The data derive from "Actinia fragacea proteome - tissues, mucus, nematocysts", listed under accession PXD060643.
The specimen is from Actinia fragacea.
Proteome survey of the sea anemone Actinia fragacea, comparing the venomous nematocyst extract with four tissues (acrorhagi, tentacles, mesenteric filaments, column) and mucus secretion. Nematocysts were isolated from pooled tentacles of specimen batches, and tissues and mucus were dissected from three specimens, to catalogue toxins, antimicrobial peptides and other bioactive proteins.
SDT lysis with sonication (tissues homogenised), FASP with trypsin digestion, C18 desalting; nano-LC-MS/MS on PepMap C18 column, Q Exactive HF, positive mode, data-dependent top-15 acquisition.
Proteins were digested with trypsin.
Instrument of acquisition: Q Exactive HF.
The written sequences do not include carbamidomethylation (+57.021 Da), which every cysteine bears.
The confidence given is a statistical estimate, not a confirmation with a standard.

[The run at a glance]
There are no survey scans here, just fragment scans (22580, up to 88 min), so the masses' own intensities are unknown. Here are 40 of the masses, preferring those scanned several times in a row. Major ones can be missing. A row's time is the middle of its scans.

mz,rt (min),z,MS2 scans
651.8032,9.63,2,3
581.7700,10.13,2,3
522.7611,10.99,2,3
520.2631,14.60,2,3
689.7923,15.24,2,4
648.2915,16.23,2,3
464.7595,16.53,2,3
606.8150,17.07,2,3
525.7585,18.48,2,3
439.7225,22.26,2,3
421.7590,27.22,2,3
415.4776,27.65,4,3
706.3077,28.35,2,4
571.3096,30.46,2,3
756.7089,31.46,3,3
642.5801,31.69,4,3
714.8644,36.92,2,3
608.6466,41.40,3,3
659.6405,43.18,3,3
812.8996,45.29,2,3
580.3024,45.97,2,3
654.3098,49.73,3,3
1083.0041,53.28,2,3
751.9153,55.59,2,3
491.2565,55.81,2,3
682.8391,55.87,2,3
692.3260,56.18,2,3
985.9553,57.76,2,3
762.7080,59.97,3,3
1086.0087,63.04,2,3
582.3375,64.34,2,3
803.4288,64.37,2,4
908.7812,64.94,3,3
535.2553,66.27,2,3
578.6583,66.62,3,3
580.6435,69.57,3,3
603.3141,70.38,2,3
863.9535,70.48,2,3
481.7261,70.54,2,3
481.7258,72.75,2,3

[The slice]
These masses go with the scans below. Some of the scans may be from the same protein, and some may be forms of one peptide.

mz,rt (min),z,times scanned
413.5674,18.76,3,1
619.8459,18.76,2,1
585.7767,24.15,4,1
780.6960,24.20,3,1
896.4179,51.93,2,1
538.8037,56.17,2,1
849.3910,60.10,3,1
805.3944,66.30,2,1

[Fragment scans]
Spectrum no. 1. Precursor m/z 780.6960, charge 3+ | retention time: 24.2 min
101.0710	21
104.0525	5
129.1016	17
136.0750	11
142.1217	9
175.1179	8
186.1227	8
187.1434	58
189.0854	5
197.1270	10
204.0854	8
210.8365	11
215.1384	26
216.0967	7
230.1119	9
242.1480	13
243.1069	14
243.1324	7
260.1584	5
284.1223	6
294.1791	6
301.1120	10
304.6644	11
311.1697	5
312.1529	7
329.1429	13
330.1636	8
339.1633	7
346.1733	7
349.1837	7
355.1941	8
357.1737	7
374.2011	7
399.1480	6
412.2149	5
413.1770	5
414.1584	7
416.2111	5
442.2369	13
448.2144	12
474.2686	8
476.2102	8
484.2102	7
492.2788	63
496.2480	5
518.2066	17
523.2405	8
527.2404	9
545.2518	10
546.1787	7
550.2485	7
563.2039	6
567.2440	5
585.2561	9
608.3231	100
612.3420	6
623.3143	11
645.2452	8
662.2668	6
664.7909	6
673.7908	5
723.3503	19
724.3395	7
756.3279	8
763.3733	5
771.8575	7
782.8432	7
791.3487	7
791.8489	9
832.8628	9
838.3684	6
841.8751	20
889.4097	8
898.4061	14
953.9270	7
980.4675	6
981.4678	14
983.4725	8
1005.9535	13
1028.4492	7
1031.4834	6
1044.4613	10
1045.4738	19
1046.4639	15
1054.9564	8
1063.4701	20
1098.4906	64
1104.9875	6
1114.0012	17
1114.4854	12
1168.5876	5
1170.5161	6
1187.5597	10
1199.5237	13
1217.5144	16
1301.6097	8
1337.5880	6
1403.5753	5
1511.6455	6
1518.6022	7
Assignment: ITDSQLTASSHTPYDDPHQAR [90%]
What each peak is:
| m/z | ion |
|---|---|
| 175.1179 | y1 |
| 608.3231 | y5 |
| 304.6644 | y5++ |
| 723.3503 | y6 |
| 838.3684 | y7 |
| 1098.4906 | y9 |
| 1199.5237 | y10 |
| 791.3487 | y14++ |
| 841.8751 | y15++ |
| 898.4061 | y16++ |
| 1005.9535 | y18++ |
| 1063.4701 | y19++ |
| 1114.0012 | y20++ |
| 215.1384 | b2 |
| 330.1636 | b3 |
| 545.2518 | b5 |
| 782.8432 | y14-NH3++ |
| 832.8628 | y15-H2O++ |
| 889.4097 | y16-H2O++ |
| 953.9270 | y17-NH3++ |
| 1054.9564 | y19-NH3++ |
| 1104.9875 | y20-H2O++ |
| 197.1270 | b2-H2O |
| 312.1529 | b3-H2O |
| 527.2404 | b5-H2O |
| 187.1434 | a2 |
| 216.0967 | internal-SQ |
| 242.1480 | internal-QL |
| 413.1770 | internal-SSHT |
| 101.0710 | Q immonium |
| 136.0750 | Y immonium |
| 791.8489 | y14++ isotope |

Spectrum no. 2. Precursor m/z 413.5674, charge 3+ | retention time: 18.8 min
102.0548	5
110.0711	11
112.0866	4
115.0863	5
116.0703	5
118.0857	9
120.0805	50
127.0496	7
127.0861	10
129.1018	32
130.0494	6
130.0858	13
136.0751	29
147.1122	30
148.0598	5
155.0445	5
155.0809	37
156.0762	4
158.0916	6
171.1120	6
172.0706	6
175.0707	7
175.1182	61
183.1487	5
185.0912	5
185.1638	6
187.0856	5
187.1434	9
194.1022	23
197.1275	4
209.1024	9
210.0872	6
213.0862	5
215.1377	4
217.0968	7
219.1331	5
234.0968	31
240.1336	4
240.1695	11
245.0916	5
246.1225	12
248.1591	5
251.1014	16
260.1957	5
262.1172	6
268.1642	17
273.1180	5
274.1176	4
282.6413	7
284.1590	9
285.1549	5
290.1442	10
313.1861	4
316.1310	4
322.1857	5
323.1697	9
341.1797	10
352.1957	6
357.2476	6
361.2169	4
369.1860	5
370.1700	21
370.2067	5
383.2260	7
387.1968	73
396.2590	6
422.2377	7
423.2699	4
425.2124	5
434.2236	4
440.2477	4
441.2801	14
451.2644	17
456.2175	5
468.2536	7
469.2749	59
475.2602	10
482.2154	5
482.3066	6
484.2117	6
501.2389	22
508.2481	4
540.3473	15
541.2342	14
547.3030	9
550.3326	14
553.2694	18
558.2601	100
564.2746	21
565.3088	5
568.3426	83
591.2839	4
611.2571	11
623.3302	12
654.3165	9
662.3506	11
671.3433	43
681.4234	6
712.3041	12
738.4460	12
Assignment: KGPSVVLGNPDR [99%]
What each peak is:
| m/z | ion |
|---|---|
| 175.1182 | y1 |
| 290.1442 | y2 |
| 387.1968 | y3 |
| 194.1022 | y3++ |
| 501.2389 | y4 |
| 558.2601 | y5 |
| 671.3433 | y6 |
| 370.2067 | b4 |
| 469.2749 | b5 |
| 568.3426 | b6 |
| 681.4234 | b7 |
| 738.4460 | b8 |
| 158.0916 | y1-NH3 |
| 273.1180 | y2-NH3 |
| 369.1860 | y3-H2O |
| 370.1700 | y3-NH3 |
| 484.2117 | y4-NH3 |
| 541.2342 | y5-NH3 |
| 654.3165 | y6-NH3 |
| 352.1957 | b4-H2O |
| 451.2644 | b5-H2O |
| 550.3326 | b6-H2O |
| 361.2169 | b8-NH3++ |
| 441.2801 | a5 |
| 540.3473 | a6 |
| 127.0861 | internal-GP-CO |
| 155.0809 | internal-GP |
| 171.1120 | internal-LG |
| 172.0706 | internal-GN |
| 185.0912 | internal-PS |
| 213.0862 | internal-PD |
| 284.1590 | internal-PSV |
| 285.1549 | internal-LGN |
| 341.1797 | internal-GPSV |
| 383.2260 | internal-PSVV |
| 112.0866 | R-NH3 immonium |

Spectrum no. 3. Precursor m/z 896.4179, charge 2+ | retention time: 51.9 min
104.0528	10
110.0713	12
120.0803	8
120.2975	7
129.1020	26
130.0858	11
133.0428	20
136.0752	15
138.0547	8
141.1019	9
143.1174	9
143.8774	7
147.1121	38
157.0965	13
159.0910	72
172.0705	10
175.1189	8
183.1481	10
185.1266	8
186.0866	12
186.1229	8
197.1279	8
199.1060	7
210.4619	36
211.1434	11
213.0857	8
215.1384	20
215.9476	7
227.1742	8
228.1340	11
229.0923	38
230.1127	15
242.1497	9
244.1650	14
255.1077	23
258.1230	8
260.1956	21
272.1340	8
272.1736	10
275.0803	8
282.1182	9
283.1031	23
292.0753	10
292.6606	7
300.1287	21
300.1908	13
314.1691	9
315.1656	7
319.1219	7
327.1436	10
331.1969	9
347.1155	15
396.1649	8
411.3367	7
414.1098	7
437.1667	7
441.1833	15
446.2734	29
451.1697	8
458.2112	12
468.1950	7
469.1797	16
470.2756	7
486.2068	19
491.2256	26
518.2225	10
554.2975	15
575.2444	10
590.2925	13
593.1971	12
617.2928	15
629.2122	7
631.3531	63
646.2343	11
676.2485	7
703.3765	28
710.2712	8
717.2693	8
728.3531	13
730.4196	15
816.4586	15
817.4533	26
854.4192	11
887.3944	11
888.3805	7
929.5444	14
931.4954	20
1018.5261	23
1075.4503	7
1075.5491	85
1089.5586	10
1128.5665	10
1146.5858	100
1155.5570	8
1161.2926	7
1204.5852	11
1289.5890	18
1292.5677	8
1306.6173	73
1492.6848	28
Assignment: GNGAWCAGSNSVGQWIK [99%]
What each peak is:
| m/z | ion |
|---|---|
| 147.1121 | y1 |
| 260.1956 | y2 |
| 446.2734 | y3 |
| 631.3531 | y5 |
| 730.4196 | y6 |
| 817.4533 | y7 |
| 931.4954 | y8 |
| 1018.5261 | y9 |
| 1075.5491 | y10 |
| 1146.5858 | y11 |
| 1306.6173 | y12 |
| 1492.6848 | y13 |
| 172.0705 | b2 |
| 229.0923 | b3 |
| 300.1287 | b4 |
| 486.2068 | b5 |
| 646.2343 | b6 |
| 717.2693 | b7 |
| 129.1020 | y1-H2O |
| 130.0858 | y1-NH3 |
| 1128.5665 | y11-H2O |
| 1289.5890 | y12-NH3 |
| 282.1182 | b4-H2O |
| 283.1031 | b4-NH3 |
| 468.1950 | b5-H2O |
| 469.1797 | b5-NH3 |
| 629.2122 | b6-NH3 |
| 272.1340 | a4 |
| 458.2112 | a5 |
| 157.0965 | internal-VG |
| 186.0866 | internal-GQ |
| 258.1230 | internal-AW |
| 319.1219 | internal-WC-CO |
| 347.1155 | internal-WC |
| 133.0428 | C(cam) immonium |
| 159.0910 | W immonium |

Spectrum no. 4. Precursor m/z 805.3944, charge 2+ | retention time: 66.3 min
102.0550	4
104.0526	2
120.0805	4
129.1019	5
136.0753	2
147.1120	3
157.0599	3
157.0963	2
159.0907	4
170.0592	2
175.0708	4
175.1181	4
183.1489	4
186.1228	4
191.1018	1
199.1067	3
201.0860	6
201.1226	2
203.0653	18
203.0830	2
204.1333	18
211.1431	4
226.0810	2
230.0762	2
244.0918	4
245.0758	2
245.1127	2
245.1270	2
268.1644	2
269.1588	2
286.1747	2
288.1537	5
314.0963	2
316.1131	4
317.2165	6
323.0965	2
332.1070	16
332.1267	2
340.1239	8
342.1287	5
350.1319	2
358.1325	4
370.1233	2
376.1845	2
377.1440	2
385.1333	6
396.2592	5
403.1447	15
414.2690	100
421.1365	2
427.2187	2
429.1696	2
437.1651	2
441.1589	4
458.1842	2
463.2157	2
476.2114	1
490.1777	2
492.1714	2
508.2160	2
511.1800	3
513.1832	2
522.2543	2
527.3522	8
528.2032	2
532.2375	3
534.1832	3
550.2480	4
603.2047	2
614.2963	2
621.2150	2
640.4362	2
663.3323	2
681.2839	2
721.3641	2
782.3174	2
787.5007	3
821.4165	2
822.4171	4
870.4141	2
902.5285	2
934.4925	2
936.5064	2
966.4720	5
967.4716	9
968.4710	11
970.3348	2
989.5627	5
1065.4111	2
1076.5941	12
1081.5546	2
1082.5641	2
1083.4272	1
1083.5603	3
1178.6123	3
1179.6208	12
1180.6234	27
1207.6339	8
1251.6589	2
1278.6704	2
Assignment: SDEAMSSDFLIPLGK [99%]
What each peak is:
| m/z | ion |
|---|---|
| 147.1120 | y1 |
| 204.1333 | y2 |
| 317.2165 | y3 |
| 414.2690 | y4 |
| 527.3522 | y5 |
| 640.4362 | y6 |
| 787.5007 | y7 |
| 902.5285 | y8 |
| 989.5627 | y9 |
| 1076.5941 | y10 |
| 1207.6339 | y11 |
| 1278.6704 | y12 |
| 203.0653 | b2 |
| 332.1070 | b3 |
| 403.1447 | b4 |
| 534.1832 | b5 |
| 621.2150 | b6 |
| 970.3348 | b9 |
| 1083.4272 | b10 |
| 129.1019 | y1-H2O |
| 186.1228 | y2-H2O |
| 396.2592 | y4-H2O |
| 314.0963 | b3-H2O |
| 385.1333 | b4-H2O |
| 603.2047 | b6-H2O |
| 1065.4111 | b10-H2O |
| 175.0708 | a2 |
| 183.1489 | internal-IP-CO |
| 201.0860 | internal-EA |
| 203.0830 | internal-AM |
| 211.1431 | internal-IP |
| 245.0758 | internal-DE |
| 268.1644 | internal-PLG |
| 316.1131 | internal-DEA |
| 332.1267 | internal-EAM |
| 350.1319 | internal-SDF |
| 376.1845 | internal-DFL |
| 377.1440 | internal-AMSS |
| 421.1365 | internal-MSSD |
| 437.1651 | internal-SSDF |
| 463.2157 | internal-SDFL |
| 102.0550 | E immonium |
| 104.0526 | M immonium |
| 120.0805 | F immonium |

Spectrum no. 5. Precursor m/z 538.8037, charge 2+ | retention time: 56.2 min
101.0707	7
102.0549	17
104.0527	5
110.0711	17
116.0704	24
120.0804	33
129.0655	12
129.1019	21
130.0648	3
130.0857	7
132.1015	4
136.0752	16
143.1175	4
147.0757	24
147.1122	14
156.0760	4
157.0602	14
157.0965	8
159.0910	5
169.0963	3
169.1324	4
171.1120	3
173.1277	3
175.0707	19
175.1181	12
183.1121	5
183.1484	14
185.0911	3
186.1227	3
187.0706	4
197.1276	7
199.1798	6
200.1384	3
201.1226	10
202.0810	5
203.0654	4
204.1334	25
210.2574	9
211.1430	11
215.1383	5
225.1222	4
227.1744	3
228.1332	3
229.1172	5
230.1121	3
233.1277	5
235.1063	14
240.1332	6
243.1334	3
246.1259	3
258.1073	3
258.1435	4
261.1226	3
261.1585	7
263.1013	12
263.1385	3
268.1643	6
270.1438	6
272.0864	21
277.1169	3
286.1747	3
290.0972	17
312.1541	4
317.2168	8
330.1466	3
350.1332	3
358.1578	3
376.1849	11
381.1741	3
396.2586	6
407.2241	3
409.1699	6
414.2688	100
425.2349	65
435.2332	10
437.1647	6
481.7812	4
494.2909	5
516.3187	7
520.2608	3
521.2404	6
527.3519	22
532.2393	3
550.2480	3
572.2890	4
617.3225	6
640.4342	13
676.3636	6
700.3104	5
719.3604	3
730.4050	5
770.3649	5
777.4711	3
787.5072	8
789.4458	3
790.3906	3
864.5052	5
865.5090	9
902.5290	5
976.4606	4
Relative to scan 4, this peptide measures about 533.18 Da lighter. The peaks in common include that scan's y1, y2, y3, y4, y5, y6, y7 and y8. Moved by the same mass: that scan's b9 to 437.1647 (b4 here), b10 to 550.2480 (b5 here).
Assignment: SSDFLIPLGK [99%]
What each peak is:
| m/z | ion |
|---|---|
| 147.1122 | y1 |
| 204.1334 | y2 |
| 317.2168 | y3 |
| 414.2688 | y4 |
| 527.3519 | y5 |
| 640.4342 | y6 |
| 787.5072 | y7 |
| 902.5290 | y8 |
| 175.0707 | b2 |
| 290.0972 | b3 |
| 437.1647 | b4 |
| 550.2480 | b5 |
| 129.1019 | y1-H2O |
| 130.0857 | y1-NH3 |
| 186.1227 | y2-H2O |
| 396.2586 | y4-H2O |
| 157.0602 | b2-H2O |
| 272.0864 | b3-H2O |
| 532.2393 | b5-H2O |
| 147.0757 | a2 |
| 409.1699 | a4 |
| 268.1643 | internal-PLG |
| 350.1332 | internal-SDF |
| 376.1849 | internal-DFL |
| 120.0804 | F immonium |

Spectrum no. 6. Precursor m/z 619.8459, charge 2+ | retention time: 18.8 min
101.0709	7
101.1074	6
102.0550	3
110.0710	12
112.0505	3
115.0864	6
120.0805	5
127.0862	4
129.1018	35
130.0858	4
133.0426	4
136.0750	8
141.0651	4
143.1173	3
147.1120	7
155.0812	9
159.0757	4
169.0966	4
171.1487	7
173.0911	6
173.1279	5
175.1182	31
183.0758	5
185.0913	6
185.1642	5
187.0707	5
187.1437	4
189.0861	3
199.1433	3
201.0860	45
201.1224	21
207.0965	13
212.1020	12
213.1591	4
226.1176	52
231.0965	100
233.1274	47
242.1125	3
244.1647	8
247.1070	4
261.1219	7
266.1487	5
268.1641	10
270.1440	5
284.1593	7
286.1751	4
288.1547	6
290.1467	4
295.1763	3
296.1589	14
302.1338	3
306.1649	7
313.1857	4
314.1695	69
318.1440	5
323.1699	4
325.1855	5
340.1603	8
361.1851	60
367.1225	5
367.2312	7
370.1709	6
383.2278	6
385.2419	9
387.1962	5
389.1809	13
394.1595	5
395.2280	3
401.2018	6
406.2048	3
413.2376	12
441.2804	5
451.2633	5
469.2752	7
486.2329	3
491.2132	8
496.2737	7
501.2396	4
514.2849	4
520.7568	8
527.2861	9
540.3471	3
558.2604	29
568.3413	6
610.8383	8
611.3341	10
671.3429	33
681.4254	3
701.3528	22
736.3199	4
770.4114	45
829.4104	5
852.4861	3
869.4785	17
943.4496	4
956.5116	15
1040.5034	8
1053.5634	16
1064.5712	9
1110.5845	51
Same neutral mass as scan 2, in a different charge state and at about the same time. Shared peaks include scan 2's b6, b7, y1, y2, y3, y4, y5 and y6.
Assignment: KGPSVVLGNPDR [99%]
What each peak is:
| m/z | ion |
|---|---|
| 175.1182 | y1 |
| 290.1467 | y2 |
| 387.1962 | y3 |
| 501.2396 | y4 |
| 558.2604 | y5 |
| 671.3429 | y6 |
| 770.4114 | y7 |
| 869.4785 | y8 |
| 956.5116 | y9 |
| 1053.5634 | y10 |
| 527.2861 | y10++ |
| 1110.5845 | y11 |
| 469.2752 | b5 |
| 568.3413 | b6 |
| 681.4254 | b7 |
| 852.4861 | b9 |
| 1064.5712 | b11 |
| 370.1709 | y3-NH3 |
| 169.0966 | b2-NH3 |
| 266.1487 | b3-NH3 |
| 451.2633 | b5-H2O |
| 101.1074 | a1 |
| 441.2804 | a5 |
| 540.3471 | a6 |
| 610.8383 | parent-H2O++ |
| 611.3341 | parent-NH3++ |
| 242.1125 | internal-GPS |
| 268.1641 | internal-SVV-H2O |
| 284.1593 | internal-PSV |
| 286.1751 | internal-SVV |
| 383.2278 | internal-PSVV |

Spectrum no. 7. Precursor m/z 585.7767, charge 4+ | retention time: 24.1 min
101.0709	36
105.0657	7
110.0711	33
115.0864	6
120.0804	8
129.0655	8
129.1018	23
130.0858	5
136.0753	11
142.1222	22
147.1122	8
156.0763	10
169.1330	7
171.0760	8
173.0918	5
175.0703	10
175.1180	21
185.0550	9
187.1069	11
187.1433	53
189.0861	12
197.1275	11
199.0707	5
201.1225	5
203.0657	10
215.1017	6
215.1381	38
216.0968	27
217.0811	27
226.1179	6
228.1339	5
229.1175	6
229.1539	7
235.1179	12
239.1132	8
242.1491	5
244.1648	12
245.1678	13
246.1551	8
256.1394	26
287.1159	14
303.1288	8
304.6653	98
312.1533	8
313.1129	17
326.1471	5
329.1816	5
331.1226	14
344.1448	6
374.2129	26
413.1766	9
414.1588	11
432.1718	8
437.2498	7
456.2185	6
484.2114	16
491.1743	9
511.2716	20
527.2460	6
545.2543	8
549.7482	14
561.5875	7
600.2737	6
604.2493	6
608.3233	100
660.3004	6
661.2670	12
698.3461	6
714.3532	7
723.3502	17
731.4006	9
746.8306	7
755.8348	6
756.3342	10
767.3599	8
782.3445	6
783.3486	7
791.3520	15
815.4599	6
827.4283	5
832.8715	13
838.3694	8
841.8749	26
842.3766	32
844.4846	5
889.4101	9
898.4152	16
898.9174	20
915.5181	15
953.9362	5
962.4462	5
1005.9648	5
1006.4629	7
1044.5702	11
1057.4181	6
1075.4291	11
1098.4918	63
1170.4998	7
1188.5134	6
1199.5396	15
The same neutral mass as scan 1, in a different charge state and at about the same time. Shared peaks include scan 1's y6, y7, y9, y10, y14++, y15++, y16++ and y18++.
Assignment: ITDSQLTASSHTPYDDPHQAR [99%]
What each peak is:
| m/z | ion |
|---|---|
| 175.1180 | y1 |
| 246.1551 | y2 |
| 374.2129 | y3 |
| 511.2716 | y4 |
| 256.1394 | y4++ |
| 608.3233 | y5 |
| 304.6653 | y5++ |
| 723.3502 | y6 |
| 838.3694 | y7 |
| 1098.4918 | y9 |
| 549.7482 | y9++ |
| 1199.5396 | y10 |
| 600.2737 | y10++ |
| 755.8348 | y13++ |
| 791.3520 | y14++ |
| 841.8749 | y15++ |
| 561.5875 | y15+++ |
| 898.4152 | y16++ |
| 962.4462 | y17++ |
| 1005.9648 | y18++ |
| 215.1381 | b2 |
| 545.2543 | b5 |
| 746.8306 | y13-H2O++ |
| 782.3445 | y14-H2O++ |
| 832.8715 | y15-H2O++ |
| 889.4101 | y16-H2O++ |
| 953.9362 | y17-NH3++ |
| 197.1275 | b2-H2O |
| 312.1533 | b3-H2O |
| 527.2460 | b5-H2O |
| 187.1433 | a2 |
| 173.0918 | internal-TA |
| 175.0703 | internal-SS |
| 185.0550 | internal-DS-H2O |
| 189.0861 | internal-TD-CO |
| 199.0707 | internal-TD-H2O |
| 203.0657 | internal-DS |
| 216.0968 | internal-SQ |
| 217.0811 | internal-TD |
| 235.1179 | internal-PH |
| 239.1132 | internal-HT |
| 242.1491 | internal-QL |
| 313.1129 | internal-DSQ-H2O |
| 326.1471 | internal-SHT |
| 329.1816 | internal-SQL |
| 331.1226 | internal-DSQ |
| 413.1766 | internal-SSHT |
| 432.1718 | internal-TDSQ |
| 491.1743 | internal-PYDD |
| 101.0709 | Q immonium |
| 110.0711 | H immonium |
| 136.0753 | Y immonium |
| 756.3342 | y13++ isotope |
| 842.3766 | y15++ isotope |
| 898.9174 | y16++ isotope |
| 1006.4629 | y18++ isotope |

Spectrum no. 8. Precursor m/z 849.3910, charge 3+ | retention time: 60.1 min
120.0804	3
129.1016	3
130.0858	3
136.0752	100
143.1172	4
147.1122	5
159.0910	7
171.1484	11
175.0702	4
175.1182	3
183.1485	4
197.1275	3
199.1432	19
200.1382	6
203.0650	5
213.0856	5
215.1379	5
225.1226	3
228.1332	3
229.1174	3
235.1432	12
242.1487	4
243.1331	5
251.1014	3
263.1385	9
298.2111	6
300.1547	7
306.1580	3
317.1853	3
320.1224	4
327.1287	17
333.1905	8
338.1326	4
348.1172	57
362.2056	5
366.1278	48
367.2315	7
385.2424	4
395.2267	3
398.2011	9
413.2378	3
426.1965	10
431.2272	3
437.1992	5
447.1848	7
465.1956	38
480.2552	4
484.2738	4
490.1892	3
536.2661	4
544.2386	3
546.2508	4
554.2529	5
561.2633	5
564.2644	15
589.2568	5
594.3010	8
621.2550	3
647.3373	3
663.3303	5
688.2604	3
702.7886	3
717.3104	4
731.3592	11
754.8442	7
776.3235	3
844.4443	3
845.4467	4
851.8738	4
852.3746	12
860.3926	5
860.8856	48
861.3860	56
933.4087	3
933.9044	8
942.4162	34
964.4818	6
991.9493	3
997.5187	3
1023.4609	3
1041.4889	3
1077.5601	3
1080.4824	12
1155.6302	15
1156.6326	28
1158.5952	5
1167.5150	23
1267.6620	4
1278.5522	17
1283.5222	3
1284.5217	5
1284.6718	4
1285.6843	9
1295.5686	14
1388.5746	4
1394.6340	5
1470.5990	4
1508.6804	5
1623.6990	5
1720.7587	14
Assignment: DSYVVVYPDNVQSGYEHNFWK [99%]
What each peak is:
| m/z | ion |
|---|---|
| 147.1122 | y1 |
| 333.1905 | y2 |
| 480.2552 | y3 |
| 594.3010 | y4 |
| 731.3592 | y5 |
| 860.3926 | y6 |
| 1023.4609 | y7 |
| 1080.4824 | y8 |
| 1167.5150 | y9 |
| 1295.5686 | y10 |
| 1394.6340 | y11 |
| 1508.6804 | y12 |
| 754.8442 | y12++ |
| 1623.6990 | y13 |
| 1720.7587 | y14 |
| 860.8856 | y14++ |
| 942.4162 | y15++ |
| 991.9493 | y16++ |
| 1041.4889 | y17++ |
| 203.0650 | b2 |
| 366.1278 | b3 |
| 465.1956 | b4 |
| 564.2644 | b5 |
| 663.3303 | b6 |
| 129.1016 | y1-H2O |
| 130.0858 | y1-NH3 |
| 1278.5522 | y10-NH3 |
| 851.8738 | y14-H2O++ |
| 852.3746 | y14-NH3++ |
| 933.4087 | y15-H2O++ |
| 933.9044 | y15-NH3++ |
| 348.1172 | b3-H2O |
| 447.1848 | b4-H2O |
| 546.2508 | b5-H2O |
| 175.0702 | a2 |
| 338.1326 | a3 |
| 437.1992 | a4 |
| 536.2661 | a5 |
| 171.1484 | internal-VV-CO |
| 199.1432 | internal-VV |
| 200.1382 | internal-VQ-CO |
| 213.0856 | internal-PD |
| 228.1332 | internal-VQ |
| 235.1432 | internal-YV-CO |
| 251.1014 | internal-SY |
| 263.1385 | internal-YV |
| 298.2111 | internal-VVV |
| 327.1287 | internal-PDN |
| 362.2056 | internal-YVV |
| 426.1965 | internal-PDNV |
| 490.1892 | internal-YPDN |
| 554.2529 | internal-PDNVQ |
| 120.0804 | F immonium |
| 136.0752 | Y immonium |
| 159.0910 | W immonium |
| 861.3860 | y14++ isotope |

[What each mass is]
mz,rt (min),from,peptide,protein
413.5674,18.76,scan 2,KGPSVVLGNPDR,Metalloendopeptidase (A0A6P8IUE1)
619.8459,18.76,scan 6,KGPSVVLGNPDR,Metalloendopeptidase (A0A6P8IUE1)
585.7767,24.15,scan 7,ITDSQLTASSHTPYDDPHQAR,Metalloendopeptidase (A0A6P8IUE1)
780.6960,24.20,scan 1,ITDSQLTASSHTPYDDPHQAR,Metalloendopeptidase (A0A6P8IUE1)
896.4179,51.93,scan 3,GNGAWCAGSNSVGQWIK,Metalloendopeptidase (A0A6P8IUE1)
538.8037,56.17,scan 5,SSDFLIPLGK,Pyruvate dehydrogenase E1 component subunit beta (A0A6P8IP33)
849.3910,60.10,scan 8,DSYVVVYPDNVQSGYEHNFWK,Metalloendopeptidase (A0A6P8IUE1)
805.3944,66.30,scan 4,SDEAMSSDFLIPLGK,Pyruvate dehydrogenase E1 component subunit beta (A0A6P8IP33)

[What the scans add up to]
- Scans 1, 2, 3, 6, 7 and 8: 4 peptides of Metalloendopeptidase (LOC116305174, A0A6P8IUE1, Actinia tenebrosa). These scans cover residues 183-203, 241-252, 284-304 and 313-329 of its 426 residues.
- Scans 4 and 5: 2 peptides of Pyruvate dehydrogenase E1 component subunit beta (LOC116303270, A0A6P8IP33, Actinia tenebrosa). These scans cover residues 218-232 of its 365 residues.